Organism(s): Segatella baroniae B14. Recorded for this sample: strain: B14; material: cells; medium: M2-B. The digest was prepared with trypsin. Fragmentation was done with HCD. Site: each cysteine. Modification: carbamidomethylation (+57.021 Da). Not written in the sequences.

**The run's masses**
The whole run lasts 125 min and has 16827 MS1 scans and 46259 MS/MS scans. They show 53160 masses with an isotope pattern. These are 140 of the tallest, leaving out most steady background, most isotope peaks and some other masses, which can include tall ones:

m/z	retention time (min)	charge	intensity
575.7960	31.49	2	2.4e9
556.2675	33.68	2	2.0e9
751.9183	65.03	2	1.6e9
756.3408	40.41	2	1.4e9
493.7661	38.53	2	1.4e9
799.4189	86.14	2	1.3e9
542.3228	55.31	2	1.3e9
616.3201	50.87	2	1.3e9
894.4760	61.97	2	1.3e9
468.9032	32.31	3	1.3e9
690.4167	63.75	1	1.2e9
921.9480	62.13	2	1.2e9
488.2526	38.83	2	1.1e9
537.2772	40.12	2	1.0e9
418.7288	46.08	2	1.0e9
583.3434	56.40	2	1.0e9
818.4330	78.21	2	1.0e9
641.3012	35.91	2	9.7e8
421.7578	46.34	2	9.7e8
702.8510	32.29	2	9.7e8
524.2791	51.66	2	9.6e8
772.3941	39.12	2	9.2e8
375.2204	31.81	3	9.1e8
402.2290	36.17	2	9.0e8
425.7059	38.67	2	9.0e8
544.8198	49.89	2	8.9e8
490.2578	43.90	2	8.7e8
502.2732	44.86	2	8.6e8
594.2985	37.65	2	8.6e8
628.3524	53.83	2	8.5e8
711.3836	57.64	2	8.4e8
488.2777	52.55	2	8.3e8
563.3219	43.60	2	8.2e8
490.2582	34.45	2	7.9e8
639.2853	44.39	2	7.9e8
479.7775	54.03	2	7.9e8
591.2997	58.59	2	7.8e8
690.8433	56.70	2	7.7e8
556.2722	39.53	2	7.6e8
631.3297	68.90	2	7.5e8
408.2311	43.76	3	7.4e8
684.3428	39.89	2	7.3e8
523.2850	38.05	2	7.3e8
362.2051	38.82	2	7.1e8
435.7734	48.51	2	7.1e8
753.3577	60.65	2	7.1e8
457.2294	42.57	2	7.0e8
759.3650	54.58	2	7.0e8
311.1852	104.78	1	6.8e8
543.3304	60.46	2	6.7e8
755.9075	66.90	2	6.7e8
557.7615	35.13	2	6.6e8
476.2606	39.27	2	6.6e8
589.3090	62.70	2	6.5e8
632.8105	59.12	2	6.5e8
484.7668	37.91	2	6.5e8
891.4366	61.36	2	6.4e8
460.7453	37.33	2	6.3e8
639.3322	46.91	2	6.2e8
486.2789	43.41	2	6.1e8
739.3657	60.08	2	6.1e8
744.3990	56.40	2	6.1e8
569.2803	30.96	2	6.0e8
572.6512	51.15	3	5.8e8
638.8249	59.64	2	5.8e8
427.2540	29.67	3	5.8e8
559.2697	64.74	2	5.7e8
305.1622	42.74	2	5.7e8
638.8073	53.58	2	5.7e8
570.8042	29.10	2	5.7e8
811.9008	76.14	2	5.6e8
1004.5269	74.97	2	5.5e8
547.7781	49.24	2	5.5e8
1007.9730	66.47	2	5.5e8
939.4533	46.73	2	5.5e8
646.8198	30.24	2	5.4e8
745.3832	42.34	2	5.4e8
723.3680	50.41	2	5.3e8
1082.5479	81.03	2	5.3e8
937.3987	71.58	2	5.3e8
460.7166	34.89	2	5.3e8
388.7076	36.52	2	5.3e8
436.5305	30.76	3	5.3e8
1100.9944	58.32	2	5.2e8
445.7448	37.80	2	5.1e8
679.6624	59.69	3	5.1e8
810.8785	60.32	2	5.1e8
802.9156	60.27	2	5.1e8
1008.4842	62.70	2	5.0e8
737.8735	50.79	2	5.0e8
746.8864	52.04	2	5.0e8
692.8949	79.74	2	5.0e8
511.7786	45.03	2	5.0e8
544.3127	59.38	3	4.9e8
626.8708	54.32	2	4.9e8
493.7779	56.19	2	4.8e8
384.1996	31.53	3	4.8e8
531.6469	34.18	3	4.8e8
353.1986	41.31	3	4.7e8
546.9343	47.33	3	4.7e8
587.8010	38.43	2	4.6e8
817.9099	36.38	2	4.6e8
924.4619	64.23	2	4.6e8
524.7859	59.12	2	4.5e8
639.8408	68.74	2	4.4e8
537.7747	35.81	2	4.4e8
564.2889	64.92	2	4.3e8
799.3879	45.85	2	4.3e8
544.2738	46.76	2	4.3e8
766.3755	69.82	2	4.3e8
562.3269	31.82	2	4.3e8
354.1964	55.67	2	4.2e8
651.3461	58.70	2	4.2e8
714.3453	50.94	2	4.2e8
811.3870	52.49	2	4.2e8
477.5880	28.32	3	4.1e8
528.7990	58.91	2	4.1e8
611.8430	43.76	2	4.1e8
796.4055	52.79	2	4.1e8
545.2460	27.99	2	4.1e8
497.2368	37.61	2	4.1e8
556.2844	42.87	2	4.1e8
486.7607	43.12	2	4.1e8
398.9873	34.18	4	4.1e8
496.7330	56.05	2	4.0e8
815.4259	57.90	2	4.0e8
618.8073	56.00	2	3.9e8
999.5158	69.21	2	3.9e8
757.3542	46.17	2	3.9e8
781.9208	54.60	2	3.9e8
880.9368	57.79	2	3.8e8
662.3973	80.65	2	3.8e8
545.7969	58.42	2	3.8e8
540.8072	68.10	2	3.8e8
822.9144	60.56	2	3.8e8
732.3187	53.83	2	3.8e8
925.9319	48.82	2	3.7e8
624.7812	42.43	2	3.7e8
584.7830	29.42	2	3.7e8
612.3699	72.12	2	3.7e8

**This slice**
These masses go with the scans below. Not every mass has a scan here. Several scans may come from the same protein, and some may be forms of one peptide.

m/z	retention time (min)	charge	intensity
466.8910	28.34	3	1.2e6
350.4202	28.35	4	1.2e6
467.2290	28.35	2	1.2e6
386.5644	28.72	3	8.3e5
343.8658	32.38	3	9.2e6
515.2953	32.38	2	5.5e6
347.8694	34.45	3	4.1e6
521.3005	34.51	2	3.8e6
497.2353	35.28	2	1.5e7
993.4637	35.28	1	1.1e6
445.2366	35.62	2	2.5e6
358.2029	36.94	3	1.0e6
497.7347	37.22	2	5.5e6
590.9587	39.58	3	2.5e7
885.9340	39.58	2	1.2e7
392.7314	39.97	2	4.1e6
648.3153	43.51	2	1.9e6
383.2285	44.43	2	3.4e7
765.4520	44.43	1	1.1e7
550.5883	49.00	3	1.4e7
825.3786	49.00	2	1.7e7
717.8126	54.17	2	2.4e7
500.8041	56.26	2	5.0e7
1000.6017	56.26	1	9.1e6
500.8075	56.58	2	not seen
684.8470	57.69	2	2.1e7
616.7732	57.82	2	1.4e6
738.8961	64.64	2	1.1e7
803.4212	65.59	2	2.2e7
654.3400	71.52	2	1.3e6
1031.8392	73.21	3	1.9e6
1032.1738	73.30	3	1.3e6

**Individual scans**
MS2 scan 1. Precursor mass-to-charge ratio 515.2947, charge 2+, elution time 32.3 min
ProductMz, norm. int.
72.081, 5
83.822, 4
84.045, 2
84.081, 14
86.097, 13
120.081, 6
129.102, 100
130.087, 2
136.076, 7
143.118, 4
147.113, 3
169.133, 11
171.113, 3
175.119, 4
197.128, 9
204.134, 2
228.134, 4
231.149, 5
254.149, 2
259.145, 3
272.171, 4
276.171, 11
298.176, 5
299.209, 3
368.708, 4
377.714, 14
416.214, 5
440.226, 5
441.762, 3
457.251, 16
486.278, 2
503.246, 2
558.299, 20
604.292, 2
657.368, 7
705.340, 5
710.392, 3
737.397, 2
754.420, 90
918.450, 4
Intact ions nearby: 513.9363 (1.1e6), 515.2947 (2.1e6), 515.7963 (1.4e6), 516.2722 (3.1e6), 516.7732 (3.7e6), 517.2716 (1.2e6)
Top hit: FKPVTPGQR
Confidence: firm
Source protein: Large ribosomal subunit protein uL2 (rplB, D8E058, Segatella baroniae)
Fragment ions: 72.081 = immonium V, 84.045 = immonium Q-NH3, 84.081 = immonium K-NH3, 120.081 = immonium F, 169.133 = internal-PV-CO, 175.119 = y1, 197.128 = internal-PV, 228.134 = b4-NH3²⁺, 259.145 = b2-NH3, 276.171 = b2, 298.176 = internal-PVT, 368.708 = y7-H2O²⁺, 377.714 = y7²⁺, 440.226 = y4-NH3, 441.762 = y8²⁺, 457.251 = y4, 558.299 = y5, 657.368 = y6, 710.392 = b7-NH3, 737.397 = y7-NH3, 754.420 = y7
Likely interfering peptide: IGGVTTSPDGK, charge 2, m/z 516.27; its peaks: 147.113 = y1, 171.113 = b2, 204.134 = y2, 416.214 = y4, 503.246 = y5, 604.292 = y6, 705.340 = y7, 918.450 = y10

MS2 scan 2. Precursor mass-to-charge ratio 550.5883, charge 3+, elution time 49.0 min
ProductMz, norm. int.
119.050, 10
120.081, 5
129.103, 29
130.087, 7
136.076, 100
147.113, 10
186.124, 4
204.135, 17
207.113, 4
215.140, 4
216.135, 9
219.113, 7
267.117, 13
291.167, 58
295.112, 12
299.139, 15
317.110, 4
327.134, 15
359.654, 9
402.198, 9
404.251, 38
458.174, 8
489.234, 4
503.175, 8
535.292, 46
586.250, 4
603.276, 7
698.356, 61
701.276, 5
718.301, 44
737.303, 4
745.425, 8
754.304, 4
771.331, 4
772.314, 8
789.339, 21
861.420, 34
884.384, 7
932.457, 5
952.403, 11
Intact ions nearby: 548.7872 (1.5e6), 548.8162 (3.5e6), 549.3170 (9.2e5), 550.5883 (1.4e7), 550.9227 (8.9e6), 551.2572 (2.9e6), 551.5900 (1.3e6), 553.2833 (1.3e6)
Top hit: SKADSNDAYYMISGK
Confidence: firm
Source protein: Nucleic acid-binding domain protein (PBR_2165, D8DWT7, Segatella baroniae)
Fragment ions: 129.103 = y1-H2O, 130.087 = y1-NH3, 136.076 = immonium Y, 147.113 = y1, 186.124 = y2-H2O, 204.135 = y2, 216.135 = b2, 267.117 = internal-YM-CO, 291.167 = y3, 295.112 = internal-YM, 299.139 = internal-YY-CO, 317.110 = internal-DSN, 327.134 = internal-YY, 359.654 = b7²⁺, 402.198 = b4, 404.251 = y4, 458.174 = internal-YYM, 489.234 = b5, 535.292 = y5, 586.250 = b6-NH3, 603.276 = b6, 698.356 = y6, 701.276 = b7-NH3, 718.301 = b7, 771.331 = b8-H2O, 772.314 = b8-NH3, 789.339 = b8, 861.420 = y7, 932.457 = y8, 952.403 = b9

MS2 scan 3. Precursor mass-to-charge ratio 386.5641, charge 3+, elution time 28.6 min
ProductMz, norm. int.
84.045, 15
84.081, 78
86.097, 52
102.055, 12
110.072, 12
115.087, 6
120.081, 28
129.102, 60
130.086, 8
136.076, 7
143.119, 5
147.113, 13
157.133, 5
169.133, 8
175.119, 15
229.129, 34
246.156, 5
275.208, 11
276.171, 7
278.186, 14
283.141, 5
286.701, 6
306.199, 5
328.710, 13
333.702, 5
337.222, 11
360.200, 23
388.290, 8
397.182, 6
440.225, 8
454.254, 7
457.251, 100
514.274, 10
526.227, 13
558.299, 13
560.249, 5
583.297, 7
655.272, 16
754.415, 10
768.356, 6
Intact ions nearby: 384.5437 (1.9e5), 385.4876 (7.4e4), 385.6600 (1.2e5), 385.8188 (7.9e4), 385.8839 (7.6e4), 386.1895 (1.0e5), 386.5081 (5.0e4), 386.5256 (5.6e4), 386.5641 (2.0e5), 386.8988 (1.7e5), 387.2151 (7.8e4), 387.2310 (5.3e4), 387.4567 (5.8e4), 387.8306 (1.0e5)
Relative to scan 1, this peptide measures about 128.10 Da heavier. Shared peaks include scan 1's y1, y4, y5 and y7.
Top hit: KFKPVTPGQR
Confidence: firm
Source protein: Large ribosomal subunit protein uL2 (rplB, D8E058, Segatella baroniae)
Fragment ions: 84.045 = immonium Q-NH3, 84.081 = immonium K-NH3, 120.081 = immonium F, 175.119 = y1, 229.129 = y4²⁺, 276.171 = b2, 283.141 = internal-PGQ, 360.200 = y3, 440.225 = y4-NH3, 457.251 = y4, 558.299 = y5, 754.415 = y7

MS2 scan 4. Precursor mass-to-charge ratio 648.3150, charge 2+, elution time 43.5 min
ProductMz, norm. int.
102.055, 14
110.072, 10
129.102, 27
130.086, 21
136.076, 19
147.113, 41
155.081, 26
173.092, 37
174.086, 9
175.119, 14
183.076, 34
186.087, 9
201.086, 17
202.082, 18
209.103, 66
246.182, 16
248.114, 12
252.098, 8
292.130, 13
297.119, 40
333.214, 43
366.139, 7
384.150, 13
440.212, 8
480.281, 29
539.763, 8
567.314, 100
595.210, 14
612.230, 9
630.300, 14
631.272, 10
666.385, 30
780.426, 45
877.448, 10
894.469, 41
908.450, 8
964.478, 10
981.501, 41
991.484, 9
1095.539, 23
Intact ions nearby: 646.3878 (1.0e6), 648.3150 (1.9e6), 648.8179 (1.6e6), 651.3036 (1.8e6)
Top hit: EANSNNVSFSVK
Confidence: firm
Source protein: Uncharacterized protein (PBR_0950, D8DTZ4, Segatella baroniae)
Fragment ions: 102.055 = a1, 129.102 = y1-H2O, 130.086 = y1-NH3, 147.113 = y1, 173.092 = a2, 174.086 = internal-NS-CO, 183.076 = b2-H2O, 186.087 = internal-AN, 201.086 = b2, 202.082 = internal-NS, 246.182 = y2, 297.119 = b3-H2O, 333.214 = y3, 384.150 = b4-H2O, 480.281 = y4, 539.763 = y10-NH3²⁺, 567.314 = y5, 666.385 = y6, 780.426 = y7, 877.448 = y8-NH3, 894.469 = y8, 964.478 = y9-NH3, 981.501 = y9, 1095.539 = y10

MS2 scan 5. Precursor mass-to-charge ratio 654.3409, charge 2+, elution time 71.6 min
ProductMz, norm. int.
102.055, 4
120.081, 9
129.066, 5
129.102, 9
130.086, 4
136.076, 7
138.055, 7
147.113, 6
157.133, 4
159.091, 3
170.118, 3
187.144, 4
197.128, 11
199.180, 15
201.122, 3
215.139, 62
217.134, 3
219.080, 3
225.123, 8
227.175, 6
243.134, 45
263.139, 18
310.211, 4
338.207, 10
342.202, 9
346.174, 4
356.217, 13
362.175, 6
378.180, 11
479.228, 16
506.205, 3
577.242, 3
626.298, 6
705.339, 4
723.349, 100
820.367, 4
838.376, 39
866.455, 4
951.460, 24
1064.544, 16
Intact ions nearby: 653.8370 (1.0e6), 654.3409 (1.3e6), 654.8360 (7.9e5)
Top hit: EIIIDPFTCAK with an M+1 precursor
Confidence: firm
Source protein: Uncharacterized protein (PBR_0950, D8DTZ4, Segatella baroniae)
Fragment ions: 102.055 = a1, 120.081 = immonium F, 129.102 = y1-H2O, 130.086 = y1-NH3, 147.113 = y1, 199.180 = internal-II-CO, 201.122 = y2-NH3, 215.139 = a2, 225.123 = b2-H2O, 227.175 = internal-II, 243.134 = b2, 338.207 = b3-H2O, 342.202 = internal-IID, 346.174 = internal-PFT, 356.217 = b3, 362.175 = y6²⁺, 378.180 = y3, 479.228 = y4, 506.205 = internal-PFTC, 577.242 = internal-PFTCA, 626.298 = y5, 705.339 = y6-H2O, 723.349 = y6, 820.367 = y7-H2O, 838.376 = y7, 951.460 = y8, 1064.544 = y9

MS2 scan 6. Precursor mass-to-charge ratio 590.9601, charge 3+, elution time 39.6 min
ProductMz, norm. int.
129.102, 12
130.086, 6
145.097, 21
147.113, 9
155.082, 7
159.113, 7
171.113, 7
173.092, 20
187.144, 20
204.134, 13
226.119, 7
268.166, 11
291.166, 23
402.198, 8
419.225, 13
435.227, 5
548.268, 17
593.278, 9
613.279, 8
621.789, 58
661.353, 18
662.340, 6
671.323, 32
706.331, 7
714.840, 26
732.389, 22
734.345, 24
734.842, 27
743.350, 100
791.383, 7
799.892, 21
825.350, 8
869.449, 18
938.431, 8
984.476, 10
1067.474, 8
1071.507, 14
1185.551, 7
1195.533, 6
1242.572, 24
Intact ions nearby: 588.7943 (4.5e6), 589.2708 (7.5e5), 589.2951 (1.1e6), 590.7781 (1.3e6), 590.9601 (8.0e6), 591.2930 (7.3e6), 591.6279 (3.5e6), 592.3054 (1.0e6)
Top hit: ATIGSVGNSDHALEQSGK
Confidence: firm
Source protein: Large ribosomal subunit protein uL2 (rplB, D8E058, Segatella baroniae)
Fragment ions: 129.102 = y1-H2O, 130.086 = y1-NH3, 145.097 = a2, 147.113 = y1, 155.082 = b2-H2O, 171.113 = internal-IG, 173.092 = b2, 204.134 = y2, 268.166 = b3-H2O, 291.166 = y3, 402.198 = y4-NH3, 419.225 = y4, 435.227 = y8²⁺, 548.268 = y5, 593.278 = y11²⁺, 613.279 = y12-NH3²⁺, 621.789 = y12²⁺, 661.353 = y6, 671.323 = y13²⁺, 706.331 = y14-NH3²⁺, 714.840 = y14²⁺, 732.389 = y7, 734.345 = y15-H2O²⁺, 734.842 = y15-NH3²⁺, 743.350 = y15²⁺, 791.383 = y16-NH3²⁺, 799.892 = y16²⁺, 869.449 = y8, 984.476 = y9, 1071.507 = y10, 1185.551 = y11, 1242.572 = y12

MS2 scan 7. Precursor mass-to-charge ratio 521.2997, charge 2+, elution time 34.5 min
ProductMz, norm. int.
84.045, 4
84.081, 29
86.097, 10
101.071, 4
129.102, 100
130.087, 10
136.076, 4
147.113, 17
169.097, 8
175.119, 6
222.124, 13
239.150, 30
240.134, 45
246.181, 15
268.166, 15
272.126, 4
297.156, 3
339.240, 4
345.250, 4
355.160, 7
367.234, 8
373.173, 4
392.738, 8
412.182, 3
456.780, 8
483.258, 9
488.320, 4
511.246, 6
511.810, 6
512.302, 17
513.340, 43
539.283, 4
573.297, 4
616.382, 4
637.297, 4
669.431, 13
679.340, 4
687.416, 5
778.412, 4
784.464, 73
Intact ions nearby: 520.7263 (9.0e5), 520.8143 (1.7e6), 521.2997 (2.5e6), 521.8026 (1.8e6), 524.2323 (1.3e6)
Top hit: EKDGVPAVVK
Confidence: firm
Source protein: Large ribosomal subunit protein uL2 (rplB, D8E058, Segatella baroniae)
Fragment ions: 84.045 = immonium E-H2O, 84.081 = immonium K-NH3, 129.102 = y1-H2O, 130.087 = y1-NH3, 147.113 = y1, 169.097 = internal-PA, 240.134 = b2-H2O, 246.181 = y2, 268.166 = internal-VPA, 272.126 = internal-DGV, 345.250 = y3, 355.160 = b3-H2O, 367.234 = internal-VPAV, 373.173 = b3, 412.182 = b4-H2O, 456.780 = y9²⁺, 512.302 = parent-H2O²⁺, 513.340 = y5, 669.431 = y7, 679.340 = b7-H2O, 778.412 = b8-H2O, 784.464 = y8

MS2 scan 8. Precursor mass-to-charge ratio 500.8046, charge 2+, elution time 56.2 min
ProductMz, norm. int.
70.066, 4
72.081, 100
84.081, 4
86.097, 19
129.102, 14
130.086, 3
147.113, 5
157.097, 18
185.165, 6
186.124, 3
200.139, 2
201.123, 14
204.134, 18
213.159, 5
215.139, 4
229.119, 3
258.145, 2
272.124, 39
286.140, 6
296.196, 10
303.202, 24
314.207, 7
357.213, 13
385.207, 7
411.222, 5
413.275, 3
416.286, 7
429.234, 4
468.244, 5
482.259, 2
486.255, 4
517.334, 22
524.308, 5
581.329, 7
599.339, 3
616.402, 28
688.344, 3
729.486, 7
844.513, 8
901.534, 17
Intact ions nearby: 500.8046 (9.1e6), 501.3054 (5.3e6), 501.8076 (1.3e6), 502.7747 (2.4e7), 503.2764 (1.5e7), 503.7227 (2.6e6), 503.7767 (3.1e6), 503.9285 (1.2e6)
Top hit: VGDIVTIVGK
Confidence: firm
Source protein: Nucleic acid-binding domain protein (PBR_2165, D8DWT7, Segatella baroniae)
Fragment ions: 72.081 = immonium V, 84.081 = immonium K-NH3, 86.097 = immonium L/I, 129.102 = a2, 130.086 = y1-NH3, 147.113 = y1, 157.097 = b2, 185.165 = internal-IV-CO, 186.124 = y2-H2O, 201.123 = internal-VT, 204.134 = y2, 213.159 = internal-IV, 215.139 = internal-TI, 229.119 = internal-DI, 272.124 = b3, 286.140 = internal-GDI, 296.196 = internal-IVT-H2O, 303.202 = y3, 314.207 = internal-IVT, 357.213 = a4, 385.207 = b4, 413.275 = internal-VTIV, 416.286 = y4, 429.234 = internal-DIVT, 517.334 = y5, 616.402 = y6, 729.486 = y7, 844.513 = y8, 901.534 = y9

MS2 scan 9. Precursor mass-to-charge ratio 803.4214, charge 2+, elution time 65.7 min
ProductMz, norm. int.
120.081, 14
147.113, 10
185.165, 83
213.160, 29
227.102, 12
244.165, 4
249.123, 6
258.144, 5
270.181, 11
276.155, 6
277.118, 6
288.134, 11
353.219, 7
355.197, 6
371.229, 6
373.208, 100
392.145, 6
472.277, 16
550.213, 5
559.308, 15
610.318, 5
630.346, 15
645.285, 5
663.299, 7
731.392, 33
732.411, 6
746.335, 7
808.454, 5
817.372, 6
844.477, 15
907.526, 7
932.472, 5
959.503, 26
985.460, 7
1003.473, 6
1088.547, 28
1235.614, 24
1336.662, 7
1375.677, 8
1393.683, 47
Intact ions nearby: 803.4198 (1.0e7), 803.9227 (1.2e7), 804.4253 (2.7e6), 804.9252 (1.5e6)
Top hit: VIGTFEDITASVPEK
Confidence: firm
Source protein: Large ribosomal subunit protein uL2 (rplB, D8E058, Segatella baroniae)
Fragment ions: 120.081 = immonium F, 147.113 = y1, 185.165 = a2, 213.160 = b2, 227.102 = internal-PE, 249.123 = internal-TF, 258.144 = y2-H2O, 270.181 = b3, 276.155 = y2, 277.118 = internal-FE, 353.219 = b4-H2O, 355.197 = y3-H2O, 371.229 = b4, 373.208 = y3, 392.145 = internal-FED, 472.277 = y4, 559.308 = y5, 630.346 = y6, 731.392 = y7, 844.477 = y8, 959.503 = y9, 1088.547 = y10, 1235.614 = y11, 1336.662 = y12, 1375.677 = y13-H2O, 1393.683 = y13

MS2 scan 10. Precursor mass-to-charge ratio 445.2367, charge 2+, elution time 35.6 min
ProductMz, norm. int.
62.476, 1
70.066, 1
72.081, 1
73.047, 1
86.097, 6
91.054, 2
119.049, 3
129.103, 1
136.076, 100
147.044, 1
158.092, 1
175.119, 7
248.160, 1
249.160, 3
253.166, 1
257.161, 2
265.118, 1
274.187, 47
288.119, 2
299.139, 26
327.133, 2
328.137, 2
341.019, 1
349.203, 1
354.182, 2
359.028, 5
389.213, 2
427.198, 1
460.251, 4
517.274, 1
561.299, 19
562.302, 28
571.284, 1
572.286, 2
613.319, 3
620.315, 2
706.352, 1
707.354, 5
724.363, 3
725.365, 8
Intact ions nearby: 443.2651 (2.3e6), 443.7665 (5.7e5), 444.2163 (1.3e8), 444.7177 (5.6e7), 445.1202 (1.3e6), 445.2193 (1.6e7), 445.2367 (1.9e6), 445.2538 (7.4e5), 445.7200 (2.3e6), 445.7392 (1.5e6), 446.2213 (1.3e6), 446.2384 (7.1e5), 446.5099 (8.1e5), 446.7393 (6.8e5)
Top hit: LYYTTTK
Confidence: good
Source protein: Alpha-N-arabinofuranosidase (PBR_0960, D8DXB3, Segatella baroniae)
Fragment ions: 86.097 = immonium L/I, 129.103 = y1-H2O, 136.076 = immonium Y, 248.160 = y2, 249.160 = a2, 265.118 = internal-YT, 349.203 = y3, 613.319 = y5, 725.365 = b6-H2O
Likely interfering peptide: YYTADVR, charge 2, m/z 444.22; its peaks: 175.119 = y1, 274.187 = y2, 327.133 = b2, 389.213 = y3, 460.251 = y4, 561.299 = y5, 724.363 = y6

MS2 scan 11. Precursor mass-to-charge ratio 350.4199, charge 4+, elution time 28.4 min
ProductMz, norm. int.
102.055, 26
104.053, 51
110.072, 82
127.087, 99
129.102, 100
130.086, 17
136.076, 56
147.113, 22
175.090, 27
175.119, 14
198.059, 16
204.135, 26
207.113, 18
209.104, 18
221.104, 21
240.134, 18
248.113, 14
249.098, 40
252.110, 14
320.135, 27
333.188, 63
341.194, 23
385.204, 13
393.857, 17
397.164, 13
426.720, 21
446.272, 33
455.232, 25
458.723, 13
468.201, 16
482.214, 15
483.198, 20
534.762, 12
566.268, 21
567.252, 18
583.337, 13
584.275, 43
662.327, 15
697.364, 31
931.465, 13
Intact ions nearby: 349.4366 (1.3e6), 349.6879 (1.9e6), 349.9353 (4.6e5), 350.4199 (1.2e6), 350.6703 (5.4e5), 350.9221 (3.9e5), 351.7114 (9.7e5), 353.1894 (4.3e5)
Top hit: AMQHAYLENHGK
Confidence: firm
Source protein: Uncharacterized protein (PBR_0950, D8DTZ4, Segatella baroniae)
Fragment ions: 102.055 = immonium E, 104.053 = immonium M, 110.072 = immonium H, 129.102 = y1-H2O, 130.086 = y1-NH3, 136.076 = immonium Y, 147.113 = y1, 175.090 = a2, 204.135 = y2, 209.104 = internal-HA, 252.110 = internal-NH, 341.194 = y3, 397.164 = internal-MQH, 455.232 = y4, 468.201 = b4, 534.762 = y9²⁺, 566.268 = y5-H2O, 567.252 = y5-NH3, 584.275 = y5, 697.364 = y6, 931.465 = y8

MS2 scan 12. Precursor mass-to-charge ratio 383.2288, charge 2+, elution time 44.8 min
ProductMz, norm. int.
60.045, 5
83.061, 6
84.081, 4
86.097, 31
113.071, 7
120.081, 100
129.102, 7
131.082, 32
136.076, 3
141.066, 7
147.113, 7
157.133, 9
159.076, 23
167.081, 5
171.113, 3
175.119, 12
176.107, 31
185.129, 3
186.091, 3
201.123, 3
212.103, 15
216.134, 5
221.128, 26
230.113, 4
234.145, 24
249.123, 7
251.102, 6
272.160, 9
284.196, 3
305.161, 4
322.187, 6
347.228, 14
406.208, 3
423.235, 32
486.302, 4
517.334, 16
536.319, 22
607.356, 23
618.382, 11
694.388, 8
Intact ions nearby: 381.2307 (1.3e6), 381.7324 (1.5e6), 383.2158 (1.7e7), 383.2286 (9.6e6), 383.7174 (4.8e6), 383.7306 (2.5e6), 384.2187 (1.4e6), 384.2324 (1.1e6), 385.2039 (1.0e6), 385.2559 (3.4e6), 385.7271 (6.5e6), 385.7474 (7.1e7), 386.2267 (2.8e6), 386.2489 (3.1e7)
Top hit: FTGIISK
Confidence: firm
Source protein: Nucleic acid-binding domain protein (PBR_2165, D8DWT7, Segatella baroniae)
Fragment ions: 60.045 = immonium S, 84.081 = immonium K-NH3, 86.097 = immonium L/I, 120.081 = immonium F, 129.102 = y1-H2O, 147.113 = y1, 171.113 = internal-GI, 201.123 = internal-IS, 216.134 = y2-H2O, 221.128 = a2, 234.145 = y2, 249.123 = b2, 272.160 = internal-TGI, 284.196 = internal-GII, 347.228 = y3, 517.334 = y5, 618.382 = y6
Likely interfering peptide: ASALTFR, charge 2, m/z 383.22; its peaks: 159.076 = b2, 175.119 = y1, 230.113 = b3, 322.187 = y2, 423.235 = y3, 536.319 = y4, 607.356 = y5, 694.388 = y6

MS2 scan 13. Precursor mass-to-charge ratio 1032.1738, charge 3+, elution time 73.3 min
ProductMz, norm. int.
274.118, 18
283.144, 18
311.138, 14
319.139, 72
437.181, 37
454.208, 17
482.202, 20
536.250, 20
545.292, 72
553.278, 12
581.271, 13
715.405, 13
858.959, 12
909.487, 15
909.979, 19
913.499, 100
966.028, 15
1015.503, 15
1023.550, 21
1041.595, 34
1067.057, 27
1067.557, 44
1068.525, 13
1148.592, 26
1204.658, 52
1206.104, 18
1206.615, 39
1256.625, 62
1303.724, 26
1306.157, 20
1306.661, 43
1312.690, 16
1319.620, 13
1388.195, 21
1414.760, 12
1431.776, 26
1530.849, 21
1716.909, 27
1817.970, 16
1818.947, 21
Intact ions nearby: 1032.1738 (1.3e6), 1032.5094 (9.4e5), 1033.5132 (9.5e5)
Top hit: GNFYVTDYSDLTGEVQVYKPTGLPETAK with an M+2 precursor
Confidence: firm
Source protein: Nucleic acid-binding domain protein (PBR_2165, D8DWT7, Segatella baroniae)
Fragment ions: 283.144 = internal-FY-CO, 311.138 = internal-FY, 319.139 = b3, 454.208 = a4, 482.202 = b4, 545.292 = y5, 553.278 = a5, 581.271 = b5, 715.405 = y7, 858.959 = y16²⁺, 909.487 = y17²⁺, 913.499 = y9, 966.028 = y18²⁺, 1023.550 = y19²⁺, 1041.595 = y10, 1067.057 = y20²⁺, 1067.557 = y20²⁺+i, 1148.592 = y21²⁺, 1204.658 = y11, 1206.104 = y22²⁺, 1206.615 = y22²⁺+i, 1256.625 = y23²⁺, 1303.724 = y12, 1306.157 = y24²⁺, 1306.661 = y24²⁺+i, 1414.760 = y13-NH3, 1431.776 = y13, 1530.849 = y14, 1716.909 = y16, 1817.970 = y17

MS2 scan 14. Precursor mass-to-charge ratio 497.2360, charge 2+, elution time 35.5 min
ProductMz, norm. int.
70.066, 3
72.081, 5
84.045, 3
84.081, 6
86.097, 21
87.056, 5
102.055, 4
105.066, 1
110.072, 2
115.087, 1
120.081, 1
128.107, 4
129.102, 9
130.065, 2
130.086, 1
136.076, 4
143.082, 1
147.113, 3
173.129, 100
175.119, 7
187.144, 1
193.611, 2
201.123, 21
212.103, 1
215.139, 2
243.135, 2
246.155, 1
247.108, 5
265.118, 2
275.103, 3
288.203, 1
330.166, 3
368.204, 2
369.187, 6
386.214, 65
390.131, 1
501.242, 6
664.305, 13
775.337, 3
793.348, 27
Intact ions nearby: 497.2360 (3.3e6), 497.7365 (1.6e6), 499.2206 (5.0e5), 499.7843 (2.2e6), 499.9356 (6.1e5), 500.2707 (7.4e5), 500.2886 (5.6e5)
Top hit: SIEYDPNR
Confidence: firm
Source protein: Large ribosomal subunit protein uL2 (rplB, D8E058, Segatella baroniae)
Fragment ions: 70.066 = immonium P, 84.045 = immonium E-H2O, 86.097 = immonium L/I, 87.056 = immonium N, 102.055 = immonium E, 136.076 = immonium Y, 173.129 = a2, 175.119 = y1, 201.123 = b2, 212.103 = internal-PN, 215.139 = internal-IE-CO, 243.135 = internal-IE, 330.166 = b3, 368.204 = y3-H2O, 369.187 = y3-NH3, 386.214 = y3, 501.242 = y4, 664.305 = y5, 775.337 = y6-H2O, 793.348 = y6

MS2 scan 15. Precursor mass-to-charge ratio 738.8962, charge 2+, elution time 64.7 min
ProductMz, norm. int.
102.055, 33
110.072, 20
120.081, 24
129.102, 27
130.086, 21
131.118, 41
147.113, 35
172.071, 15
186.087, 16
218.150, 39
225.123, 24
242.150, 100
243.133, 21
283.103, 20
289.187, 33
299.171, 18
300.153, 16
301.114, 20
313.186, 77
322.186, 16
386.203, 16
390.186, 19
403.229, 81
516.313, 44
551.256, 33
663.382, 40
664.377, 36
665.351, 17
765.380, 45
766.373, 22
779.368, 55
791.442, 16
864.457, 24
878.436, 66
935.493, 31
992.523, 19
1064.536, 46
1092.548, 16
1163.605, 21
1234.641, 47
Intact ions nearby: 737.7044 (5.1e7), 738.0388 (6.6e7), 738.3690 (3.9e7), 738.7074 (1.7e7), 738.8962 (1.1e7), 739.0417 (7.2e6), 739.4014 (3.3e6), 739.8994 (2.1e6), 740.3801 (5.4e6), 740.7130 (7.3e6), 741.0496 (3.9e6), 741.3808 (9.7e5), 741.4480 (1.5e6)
Top hit: LQAVEAVSINEFR with an M+1 precursor
Confidence: firm
Source protein: Nucleic acid-binding domain protein (PBR_2165, D8DWT7, Segatella baroniae)
Fragment ions: 102.055 = immonium E, 120.081 = immonium F, 225.123 = b2-NH3, 242.150 = b2, 299.171 = internal-QAV, 300.153 = internal-AVE, 313.186 = b3, 322.186 = y2, 765.380 = y6, 864.457 = y7, 935.493 = y8, 1064.536 = y9, 1163.605 = y10, 1234.641 = y11

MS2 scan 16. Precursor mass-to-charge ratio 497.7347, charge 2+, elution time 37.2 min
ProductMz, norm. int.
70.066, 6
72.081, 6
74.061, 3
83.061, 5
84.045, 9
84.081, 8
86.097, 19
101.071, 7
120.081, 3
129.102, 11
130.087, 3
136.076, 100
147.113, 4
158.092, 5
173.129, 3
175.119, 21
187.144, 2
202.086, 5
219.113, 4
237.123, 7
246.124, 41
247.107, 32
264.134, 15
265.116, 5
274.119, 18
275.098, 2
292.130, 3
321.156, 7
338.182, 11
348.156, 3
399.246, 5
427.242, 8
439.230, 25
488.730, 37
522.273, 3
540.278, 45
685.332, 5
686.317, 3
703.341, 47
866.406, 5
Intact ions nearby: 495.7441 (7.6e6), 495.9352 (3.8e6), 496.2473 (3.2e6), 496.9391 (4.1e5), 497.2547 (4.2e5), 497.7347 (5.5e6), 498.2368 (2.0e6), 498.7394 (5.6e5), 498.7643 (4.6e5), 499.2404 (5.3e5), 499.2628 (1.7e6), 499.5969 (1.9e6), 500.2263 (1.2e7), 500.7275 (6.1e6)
Top hit: QYYTTYR
Confidence: firm
Source protein: Uncharacterized protein (PBR_0950, D8DTZ4, Segatella baroniae)
Fragment ions: 74.061 = immonium T, 84.045 = immonium Q-NH3, 101.071 = a1, 136.076 = immonium Y, 158.092 = y1-NH3, 175.119 = y1, 264.134 = a2, 274.119 = b2-H2O, 292.130 = b2, 321.156 = y2-NH3, 338.182 = y2, 439.230 = y3, 488.730 = parent-H2O²⁺, 522.273 = y4-H2O, 540.278 = y4, 685.332 = y5-H2O, 686.317 = y5-NH3, 703.341 = y5, 866.406 = y6

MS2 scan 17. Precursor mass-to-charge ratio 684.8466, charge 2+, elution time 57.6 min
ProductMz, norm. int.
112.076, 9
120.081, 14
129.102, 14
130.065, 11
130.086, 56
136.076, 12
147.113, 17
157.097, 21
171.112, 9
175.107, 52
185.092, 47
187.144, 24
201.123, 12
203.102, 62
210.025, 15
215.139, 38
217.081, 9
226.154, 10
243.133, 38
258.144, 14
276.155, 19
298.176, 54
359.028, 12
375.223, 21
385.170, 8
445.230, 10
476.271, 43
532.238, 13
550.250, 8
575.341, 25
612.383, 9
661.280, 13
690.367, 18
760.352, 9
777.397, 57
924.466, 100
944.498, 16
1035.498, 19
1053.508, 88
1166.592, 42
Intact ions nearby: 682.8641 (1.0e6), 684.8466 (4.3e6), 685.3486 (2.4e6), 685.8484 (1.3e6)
Top hit: TTIEFSDVTVEK
Confidence: firm
Source protein: Nucleic acid-binding domain protein (PBR_2165, D8DWT7, Segatella baroniae)
Fragment ions: 120.081 = immonium F, 129.102 = y1-H2O, 130.086 = y1-NH3, 147.113 = y1, 175.107 = a2, 185.092 = b2-H2O, 187.144 = internal-TI-CO, 201.123 = internal-VT, 203.102 = b2, 215.139 = internal-TI, 243.133 = internal-IE, 258.144 = y2-H2O, 276.155 = y2, 298.176 = b3-H2O, 375.223 = y3, 445.230 = b4, 476.271 = y4, 575.341 = y5, 690.367 = y6, 777.397 = y7, 924.466 = y8, 1035.498 = y9-H2O, 1053.508 = y9, 1166.592 = y10

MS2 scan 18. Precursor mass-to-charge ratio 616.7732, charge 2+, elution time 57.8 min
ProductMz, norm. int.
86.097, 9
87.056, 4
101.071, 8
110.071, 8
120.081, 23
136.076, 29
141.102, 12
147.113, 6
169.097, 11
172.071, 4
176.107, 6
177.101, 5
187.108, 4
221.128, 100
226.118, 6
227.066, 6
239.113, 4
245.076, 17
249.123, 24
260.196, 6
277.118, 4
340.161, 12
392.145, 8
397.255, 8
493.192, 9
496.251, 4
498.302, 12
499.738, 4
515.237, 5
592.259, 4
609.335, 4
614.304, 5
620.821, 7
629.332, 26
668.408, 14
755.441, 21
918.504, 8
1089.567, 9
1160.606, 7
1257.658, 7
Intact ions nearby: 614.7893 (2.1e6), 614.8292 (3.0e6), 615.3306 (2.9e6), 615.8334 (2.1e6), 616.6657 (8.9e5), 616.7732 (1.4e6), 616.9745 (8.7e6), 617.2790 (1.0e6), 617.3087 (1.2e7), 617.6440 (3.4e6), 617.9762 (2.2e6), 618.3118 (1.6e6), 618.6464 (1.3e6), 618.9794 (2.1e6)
Top hit: unassigned

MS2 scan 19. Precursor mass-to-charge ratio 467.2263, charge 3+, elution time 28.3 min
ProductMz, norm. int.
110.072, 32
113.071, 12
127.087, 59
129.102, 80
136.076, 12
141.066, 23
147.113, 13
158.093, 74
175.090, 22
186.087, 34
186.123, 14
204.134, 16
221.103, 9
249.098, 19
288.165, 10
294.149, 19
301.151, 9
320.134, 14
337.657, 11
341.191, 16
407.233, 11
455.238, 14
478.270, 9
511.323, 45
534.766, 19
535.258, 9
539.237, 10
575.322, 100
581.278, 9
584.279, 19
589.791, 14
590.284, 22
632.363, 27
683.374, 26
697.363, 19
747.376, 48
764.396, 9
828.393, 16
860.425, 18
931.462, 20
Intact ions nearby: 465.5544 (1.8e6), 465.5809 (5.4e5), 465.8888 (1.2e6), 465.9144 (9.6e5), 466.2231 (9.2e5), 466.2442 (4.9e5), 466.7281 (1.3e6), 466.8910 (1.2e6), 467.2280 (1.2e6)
Top hit: AMQHAYLENHGK with an M+1 precursor
Confidence: firm
Source protein: Uncharacterized protein (PBR_0950, D8DTZ4, Segatella baroniae)
Fragment ions: 110.072 = immonium H, 129.102 = y1-H2O, 136.076 = immonium Y, 147.113 = y1, 175.090 = a2, 186.123 = y2-H2O, 204.134 = y2, 341.191 = y3, 455.238 = y4, 534.766 = y9²⁺, 539.237 = b5, 584.279 = y5, 589.791 = y10-H2O²⁺, 590.284 = y10-NH3²⁺, 697.363 = y6, 860.425 = y7, 931.462 = y8

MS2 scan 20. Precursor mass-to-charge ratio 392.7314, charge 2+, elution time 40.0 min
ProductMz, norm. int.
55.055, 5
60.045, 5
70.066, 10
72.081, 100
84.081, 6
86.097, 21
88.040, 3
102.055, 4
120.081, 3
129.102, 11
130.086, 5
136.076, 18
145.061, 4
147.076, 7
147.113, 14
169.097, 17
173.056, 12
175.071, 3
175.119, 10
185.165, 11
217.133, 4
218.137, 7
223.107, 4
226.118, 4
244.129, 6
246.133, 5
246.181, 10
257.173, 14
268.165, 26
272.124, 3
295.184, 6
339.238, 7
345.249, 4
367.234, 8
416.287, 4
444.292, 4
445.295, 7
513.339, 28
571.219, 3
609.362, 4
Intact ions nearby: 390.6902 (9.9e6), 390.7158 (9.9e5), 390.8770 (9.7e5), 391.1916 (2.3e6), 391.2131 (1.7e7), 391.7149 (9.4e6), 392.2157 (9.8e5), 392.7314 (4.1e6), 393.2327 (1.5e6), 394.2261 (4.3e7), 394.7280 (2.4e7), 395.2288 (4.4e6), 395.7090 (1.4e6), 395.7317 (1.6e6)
Against scan 7, the neutral mass is about 257.14 Da lighter. Shared peaks include that scan's y1, y2, y3 and y5.
Top hit: DGVPAVVK
Confidence: firm
Source protein: Large ribosomal subunit protein uL2 (rplB, D8E058, Segatella baroniae)
Fragment ions: 70.066 = immonium P, 72.081 = immonium V, 84.081 = immonium K-NH3, 88.040 = a1, 129.102 = y1-H2O, 130.086 = y1-NH3, 145.061 = a2, 147.113 = y1, 169.097 = internal-PA, 173.056 = b2, 244.129 = a3, 246.181 = y2, 257.173 = y5²⁺, 268.165 = internal-VPA, 272.124 = b3, 345.249 = y3, 367.234 = internal-VPAV, 416.287 = y4, 513.339 = y5

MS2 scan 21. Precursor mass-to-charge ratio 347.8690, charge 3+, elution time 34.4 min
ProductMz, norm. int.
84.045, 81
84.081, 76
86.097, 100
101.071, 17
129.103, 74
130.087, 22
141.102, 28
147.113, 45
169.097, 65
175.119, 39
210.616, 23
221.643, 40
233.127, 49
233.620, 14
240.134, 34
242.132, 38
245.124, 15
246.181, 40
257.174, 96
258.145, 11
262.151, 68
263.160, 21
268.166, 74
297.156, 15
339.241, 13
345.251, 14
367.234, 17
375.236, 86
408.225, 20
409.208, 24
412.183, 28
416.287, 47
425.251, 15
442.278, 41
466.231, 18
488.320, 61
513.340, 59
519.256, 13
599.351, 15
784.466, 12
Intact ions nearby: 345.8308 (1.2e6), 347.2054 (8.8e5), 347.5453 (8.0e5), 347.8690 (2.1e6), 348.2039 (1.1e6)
Same neutral mass as scan 7, at another charge and at about the same time. The peaks in common include that scan's y1, y2, y3 and y5.
Top hit: EKDGVPAVVK
Confidence: firm
Source protein: Large ribosomal subunit protein uL2 (rplB, D8E058, Segatella baroniae)
Fragment ions: 84.045 = immonium E-H2O, 84.081 = immonium K-NH3, 129.103 = y1-H2O, 130.087 = y1-NH3, 147.113 = y1, 240.134 = b2-H2O, 246.181 = y2, 257.174 = y5²⁺, 258.145 = b2, 268.166 = internal-VPA, 345.251 = y3, 367.234 = internal-VPAV, 412.183 = b4-H2O, 416.287 = y4, 513.340 = y5

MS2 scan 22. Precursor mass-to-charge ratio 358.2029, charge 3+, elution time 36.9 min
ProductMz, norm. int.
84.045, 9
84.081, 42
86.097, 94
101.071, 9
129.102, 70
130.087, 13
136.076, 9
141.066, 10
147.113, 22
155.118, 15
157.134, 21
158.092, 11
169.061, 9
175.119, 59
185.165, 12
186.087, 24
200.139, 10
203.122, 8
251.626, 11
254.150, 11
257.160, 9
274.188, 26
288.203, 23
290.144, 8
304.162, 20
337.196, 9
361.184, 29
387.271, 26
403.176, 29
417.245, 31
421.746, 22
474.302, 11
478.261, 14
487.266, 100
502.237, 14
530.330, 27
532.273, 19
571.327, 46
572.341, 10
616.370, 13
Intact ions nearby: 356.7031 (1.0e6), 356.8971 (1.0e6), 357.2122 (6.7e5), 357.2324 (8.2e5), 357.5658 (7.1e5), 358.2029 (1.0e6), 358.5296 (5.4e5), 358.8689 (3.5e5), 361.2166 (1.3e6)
Top hit: VMRDPSIVR
Confidence: firm
Source protein: Alpha-N-arabinofuranosidase (PBR_0960, D8DXB3, Segatella baroniae)
Fragment ions: 86.097 = immonium L/I, 158.092 = y1-NH3, 175.119 = y1, 203.122 = a2, 251.626 = b4²⁺, 257.160 = y2-NH3, 274.188 = y2, 387.271 = y3, 403.176 = internal-MRD, 421.746 = y7²⁺, 474.302 = y4, 478.261 = y8-H2O²⁺, 487.266 = y8²⁺

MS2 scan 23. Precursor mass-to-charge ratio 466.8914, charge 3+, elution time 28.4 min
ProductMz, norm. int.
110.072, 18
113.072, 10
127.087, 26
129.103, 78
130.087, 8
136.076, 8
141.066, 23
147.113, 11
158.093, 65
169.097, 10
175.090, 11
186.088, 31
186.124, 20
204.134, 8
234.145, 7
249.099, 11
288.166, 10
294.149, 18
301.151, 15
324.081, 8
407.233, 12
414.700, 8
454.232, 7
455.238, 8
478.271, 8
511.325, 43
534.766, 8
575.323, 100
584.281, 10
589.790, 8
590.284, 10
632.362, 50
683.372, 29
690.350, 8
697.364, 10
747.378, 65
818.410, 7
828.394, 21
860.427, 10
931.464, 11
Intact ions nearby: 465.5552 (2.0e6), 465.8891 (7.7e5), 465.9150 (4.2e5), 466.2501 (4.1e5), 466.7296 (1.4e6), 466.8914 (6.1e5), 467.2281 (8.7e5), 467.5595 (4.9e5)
Same neutral mass as scan 11, in a different charge state and at about the same time. The peaks in common include scan 11's y1, y2, y4, y5, y6, y8 and y9²⁺.
Top hit: AMQHAYLENHGK
Confidence: firm
Source protein: Uncharacterized protein (PBR_0950, D8DTZ4, Segatella baroniae)
Fragment ions: 110.072 = immonium H, 129.103 = y1-H2O, 130.087 = y1-NH3, 136.076 = immonium Y, 147.113 = y1, 175.090 = a2, 186.124 = y2-H2O, 204.134 = y2, 455.238 = y4, 534.766 = y9²⁺, 584.281 = y5, 589.790 = y10-H2O²⁺, 590.284 = y10-NH3²⁺, 697.364 = y6, 860.427 = y7, 931.464 = y8
Likely interfering peptide: NAGDPALM[Oxidation]K, charge 2, m/z 466.73; its peaks: 186.088 = b2, 294.149 = y2, 407.233 = y3, 478.271 = y4, 575.323 = y5, 690.350 = y6, 818.410 = y8

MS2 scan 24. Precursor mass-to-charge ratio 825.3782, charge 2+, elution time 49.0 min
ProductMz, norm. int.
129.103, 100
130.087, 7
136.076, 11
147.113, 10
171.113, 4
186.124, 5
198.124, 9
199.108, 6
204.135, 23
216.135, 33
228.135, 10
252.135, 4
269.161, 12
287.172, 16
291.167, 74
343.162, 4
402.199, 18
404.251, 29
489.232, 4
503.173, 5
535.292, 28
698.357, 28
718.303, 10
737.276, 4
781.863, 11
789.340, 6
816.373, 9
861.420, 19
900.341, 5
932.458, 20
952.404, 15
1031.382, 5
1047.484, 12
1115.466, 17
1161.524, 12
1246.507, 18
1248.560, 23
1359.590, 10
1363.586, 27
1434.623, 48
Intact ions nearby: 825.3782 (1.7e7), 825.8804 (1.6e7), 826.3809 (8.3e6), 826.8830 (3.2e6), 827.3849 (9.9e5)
The same neutral mass as scan 2, at another charge and at about the same time. Recurring here: scan 2's y1, y2, y3, y4, y5, y6, y7 and y8.
Top hit: SKADSNDAYYMISGK
Confidence: firm
Source protein: Nucleic acid-binding domain protein (PBR_2165, D8DWT7, Segatella baroniae)
Fragment ions: 129.103 = y1-H2O, 130.087 = y1-NH3, 136.076 = immonium Y, 147.113 = y1, 186.124 = y2-H2O, 198.124 = b2-H2O, 199.108 = b2-NH3, 204.135 = y2, 216.135 = b2, 269.161 = b3-H2O, 287.172 = b3, 291.167 = y3, 402.199 = b4, 404.251 = y4, 489.232 = b5, 535.292 = y5, 698.357 = y6, 718.303 = b7, 781.863 = y14²⁺, 789.340 = b8, 816.373 = parent-H2O²⁺, 861.420 = y7, 932.458 = y8, 952.404 = b9, 1047.484 = y9, 1115.466 = b10, 1161.524 = y10, 1246.507 = b11, 1248.560 = y11, 1359.590 = b12, 1363.586 = y12, 1434.623 = y13

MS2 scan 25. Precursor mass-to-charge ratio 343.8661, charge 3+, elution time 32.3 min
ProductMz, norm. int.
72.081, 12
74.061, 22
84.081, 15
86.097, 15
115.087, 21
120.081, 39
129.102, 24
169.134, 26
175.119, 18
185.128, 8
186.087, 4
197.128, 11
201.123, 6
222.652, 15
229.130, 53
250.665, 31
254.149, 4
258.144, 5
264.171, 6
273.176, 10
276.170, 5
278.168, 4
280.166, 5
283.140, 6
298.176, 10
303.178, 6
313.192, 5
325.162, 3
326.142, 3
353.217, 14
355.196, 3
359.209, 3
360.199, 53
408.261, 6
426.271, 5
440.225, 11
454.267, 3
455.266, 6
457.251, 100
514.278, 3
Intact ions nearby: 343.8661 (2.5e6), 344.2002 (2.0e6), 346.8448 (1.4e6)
Same neutral mass as scan 1, at another charge and at about the same time. The peaks in common include that scan's b2, y1 and y4.
Top hit: FKPVTPGQR
Confidence: firm
Source protein: Large ribosomal subunit protein uL2 (rplB, D8E058, Segatella baroniae)
Fragment ions: 72.081 = immonium V, 74.061 = immonium T, 84.081 = immonium K-NH3, 120.081 = immonium F, 169.134 = internal-PV-CO, 175.119 = y1, 186.087 = internal-GQ, 197.128 = internal-PV, 201.123 = internal-VT, 229.130 = y4²⁺, 276.170 = b2, 278.168 = b5-H2O²⁺, 280.166 = internal-PVT-H2O, 283.140 = internal-PGQ, 298.176 = internal-PVT, 303.178 = y2, 355.196 = internal-VTPG, 360.199 = y3, 426.271 = internal-KPVT, 440.225 = y4-NH3, 455.266 = b4-NH3, 457.251 = y4

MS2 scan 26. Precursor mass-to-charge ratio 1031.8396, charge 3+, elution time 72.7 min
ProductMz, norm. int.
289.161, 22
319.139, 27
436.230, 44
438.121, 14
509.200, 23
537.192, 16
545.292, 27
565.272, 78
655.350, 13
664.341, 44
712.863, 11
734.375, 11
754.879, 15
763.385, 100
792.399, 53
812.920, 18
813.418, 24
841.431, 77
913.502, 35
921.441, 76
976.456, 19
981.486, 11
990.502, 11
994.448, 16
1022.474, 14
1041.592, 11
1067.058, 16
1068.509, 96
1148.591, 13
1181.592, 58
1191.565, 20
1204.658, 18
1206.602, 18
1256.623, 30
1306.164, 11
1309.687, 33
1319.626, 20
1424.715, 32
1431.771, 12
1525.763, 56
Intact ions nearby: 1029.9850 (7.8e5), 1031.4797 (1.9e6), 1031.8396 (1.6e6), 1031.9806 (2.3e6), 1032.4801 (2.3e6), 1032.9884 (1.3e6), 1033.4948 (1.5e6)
Top hit: GNFYVTDYSDLTGEVQVYKPTGLPETAK with an M+1 precursor
Confidence: good
Source protein: Nucleic acid-binding domain protein (PBR_2165, D8DWT7, Segatella baroniae)
Fragment ions: 319.139 = b3, 545.292 = y5, 913.502 = y9, 1041.592 = y10, 1067.058 = y20²⁺, 1148.591 = y21²⁺, 1204.658 = y11, 1256.623 = y23²⁺, 1306.164 = y24²⁺, 1431.771 = y13

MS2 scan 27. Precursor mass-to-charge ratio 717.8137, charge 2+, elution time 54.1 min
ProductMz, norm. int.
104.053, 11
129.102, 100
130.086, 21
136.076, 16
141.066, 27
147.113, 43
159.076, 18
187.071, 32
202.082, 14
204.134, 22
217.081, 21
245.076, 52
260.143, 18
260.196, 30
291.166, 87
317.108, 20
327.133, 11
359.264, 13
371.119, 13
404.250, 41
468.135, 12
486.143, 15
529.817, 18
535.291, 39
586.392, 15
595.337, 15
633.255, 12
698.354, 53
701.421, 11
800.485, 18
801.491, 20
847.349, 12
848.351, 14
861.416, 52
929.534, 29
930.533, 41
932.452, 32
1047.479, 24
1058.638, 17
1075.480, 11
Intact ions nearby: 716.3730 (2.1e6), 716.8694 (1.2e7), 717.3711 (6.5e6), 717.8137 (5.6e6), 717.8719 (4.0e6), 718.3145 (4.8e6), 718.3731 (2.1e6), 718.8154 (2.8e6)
Against scan 24, this peptide measures about 215.13 Da lighter. The peaks in common include that scan's y2, y3, y4, y5, y6, y7, y8 and y9. Shifted by that mass: scan 24's b4 to 187.071 (b2 here).
Top hit: ADSNDAYYMISGK
Confidence: firm
Source protein: Nucleic acid-binding domain protein (PBR_2165, D8DWT7, Segatella baroniae)
Fragment ions: 104.053 = immonium M, 129.102 = y1-H2O, 130.086 = y1-NH3, 136.076 = immonium Y, 147.113 = y1, 159.076 = a2, 187.071 = b2, 202.082 = internal-SN, 204.134 = y2, 291.166 = y3, 317.108 = internal-DSN, 327.133 = internal-YY, 371.119 = b4-NH3, 404.250 = y4, 486.143 = b5-NH3, 535.291 = y5, 698.354 = y6, 861.416 = y7, 932.452 = y8, 1047.479 = y9
Likely interfering peptide: DEMKEVDVQVLK, charge 2, m/z 716.87; its peaks: 245.076 = b2, 260.196 = y2, 359.264 = y3, 586.392 = y5, 633.255 = b5, 701.421 = y6, 800.485 = y7, 847.349 = b7, 929.534 = y8

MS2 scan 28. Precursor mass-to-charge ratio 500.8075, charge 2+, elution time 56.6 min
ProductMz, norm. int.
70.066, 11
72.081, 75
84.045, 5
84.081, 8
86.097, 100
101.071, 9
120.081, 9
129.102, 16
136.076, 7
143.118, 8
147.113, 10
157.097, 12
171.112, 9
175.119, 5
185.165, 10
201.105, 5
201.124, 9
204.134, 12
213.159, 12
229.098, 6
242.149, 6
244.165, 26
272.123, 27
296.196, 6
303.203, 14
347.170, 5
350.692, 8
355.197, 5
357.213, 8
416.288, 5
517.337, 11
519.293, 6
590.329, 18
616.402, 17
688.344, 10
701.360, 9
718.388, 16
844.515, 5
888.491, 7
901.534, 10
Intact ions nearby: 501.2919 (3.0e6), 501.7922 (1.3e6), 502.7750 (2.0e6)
The same precursor as scan 8 and at about the same time. Recurring here: that scan's y1, y2, y3, y4, y5, y6, y8 and y9.
Top hit: VGDIVTIVGK
Confidence: firm
Source protein: Nucleic acid-binding domain protein (PBR_2165, D8DWT7, Segatella baroniae)
Fragment ions: 72.081 = immonium V, 84.081 = immonium K-NH3, 86.097 = immonium L/I, 129.102 = a2, 147.113 = y1, 157.097 = b2, 185.165 = internal-IV-CO, 201.124 = internal-VT, 204.134 = y2, 213.159 = internal-IV, 272.123 = b3, 303.203 = y3, 416.288 = y4, 517.337 = y5, 616.402 = y6, 844.515 = y8, 901.534 = y9
Likely interfering peptide: LGIQAFQPK, charge 2, m/z 501.29; its peaks: 171.112 = b2, 244.165 = y2, 519.293 = y4, 590.329 = y5, 718.388 = y6, 888.491 = y8

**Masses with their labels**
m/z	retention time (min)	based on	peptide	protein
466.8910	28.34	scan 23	AMQHAYLENHGK	Uncharacterized protein (D8DTZ4)
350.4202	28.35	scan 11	AMQHAYLENHGK	Uncharacterized protein (D8DTZ4)
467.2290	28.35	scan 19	AMQHAYLENHGK with an M+1 precursor	Uncharacterized protein (D8DTZ4)
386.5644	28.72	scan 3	KFKPVTPGQR	rplB
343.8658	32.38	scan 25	FKPVTPGQR	rplB
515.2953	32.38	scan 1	FKPVTPGQR	rplB
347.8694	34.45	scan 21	EKDGVPAVVK	rplB
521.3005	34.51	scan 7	EKDGVPAVVK	rplB
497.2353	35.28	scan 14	SIEYDPNR	rplB
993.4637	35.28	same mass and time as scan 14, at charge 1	SIEYDPNR	rplB
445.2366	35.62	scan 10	LYYTTTK	Alpha-N-arabinofuranosidase (D8DXB3)
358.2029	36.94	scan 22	VMRDPSIVR	Alpha-N-arabinofuranosidase (D8DXB3)
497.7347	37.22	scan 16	QYYTTYR	Uncharacterized protein (D8DTZ4)
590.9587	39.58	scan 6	ATIGSVGNSDHALEQSGK	rplB
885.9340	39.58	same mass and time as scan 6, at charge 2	ATIGSVGNSDHALEQSGK	rplB
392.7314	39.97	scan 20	DGVPAVVK	rplB
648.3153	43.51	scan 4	EANSNNVSFSVK	Uncharacterized protein (D8DTZ4)
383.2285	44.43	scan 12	FTGIISK	Nucleic acid-binding domain protein (D8DWT7)
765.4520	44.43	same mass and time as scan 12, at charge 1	FTGIISK	Nucleic acid-binding domain protein (D8DWT7)
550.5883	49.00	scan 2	SKADSNDAYYMISGK	Nucleic acid-binding domain protein (D8DWT7)
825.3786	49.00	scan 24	SKADSNDAYYMISGK	Nucleic acid-binding domain protein (D8DWT7)
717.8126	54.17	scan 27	ADSNDAYYMISGK	Nucleic acid-binding domain protein (D8DWT7)
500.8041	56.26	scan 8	VGDIVTIVGK	Nucleic acid-binding domain protein (D8DWT7)
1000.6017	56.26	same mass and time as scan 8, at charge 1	VGDIVTIVGK	Nucleic acid-binding domain protein (D8DWT7)
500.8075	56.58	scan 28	VGDIVTIVGK	Nucleic acid-binding domain protein (D8DWT7)
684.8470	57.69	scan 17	TTIEFSDVTVEK	Nucleic acid-binding domain protein (D8DWT7)
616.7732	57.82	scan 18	not assigned	-
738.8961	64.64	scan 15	LQAVEAVSINEFR with an M+1 precursor	Nucleic acid-binding domain protein (D8DWT7)
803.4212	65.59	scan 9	VIGTFEDITASVPEK	rplB
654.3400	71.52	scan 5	EIIIDPFTCAK with an M+1 precursor	Uncharacterized protein (D8DTZ4)
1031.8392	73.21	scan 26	GNFYVTDYSDLTGEVQVYKPTGLPETAK with an M+1 precursor	Nucleic acid-binding domain protein (D8DWT7)
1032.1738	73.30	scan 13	GNFYVTDYSDLTGEVQVYKPTGLPETAK with an M+2 precursor	Nucleic acid-binding domain protein (D8DWT7)

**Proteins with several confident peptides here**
- Scans 1, 3, 6, 7, 9, 14, 20, 21 and 25: 7 peptides of Large ribosomal subunit protein uL2 (rplB, D8E058, Segatella baroniae). These scans cover residues 5-14, 17-31, 70-87 and 190-207 of its 274 residues.
- Scans 2, 8, 12, 13, 15, 17, 24, 26, 27 and 28: 7 peptides of Nucleic acid-binding domain protein (PBR_2165, D8DWT7, Segatella baroniae). These scans cover residues 326-332, 337-374 and 380-419 of its 500 residues.
- Scans 4, 5, 11, 16, 19 and 23: 4 peptides of Uncharacterized protein (PBR_0950, D8DTZ4, Segatella baroniae). These scans cover residues 84-95, 114-125, 235-241 and 327-337 of its 3245 residues.
- Scans 10 and 22: 2 peptides of Alpha-N-arabinofuranosidase (PBR_0960, D8DXB3, Segatella baroniae). These scans cover residues 59-67 and 154-160 of its 259 residues.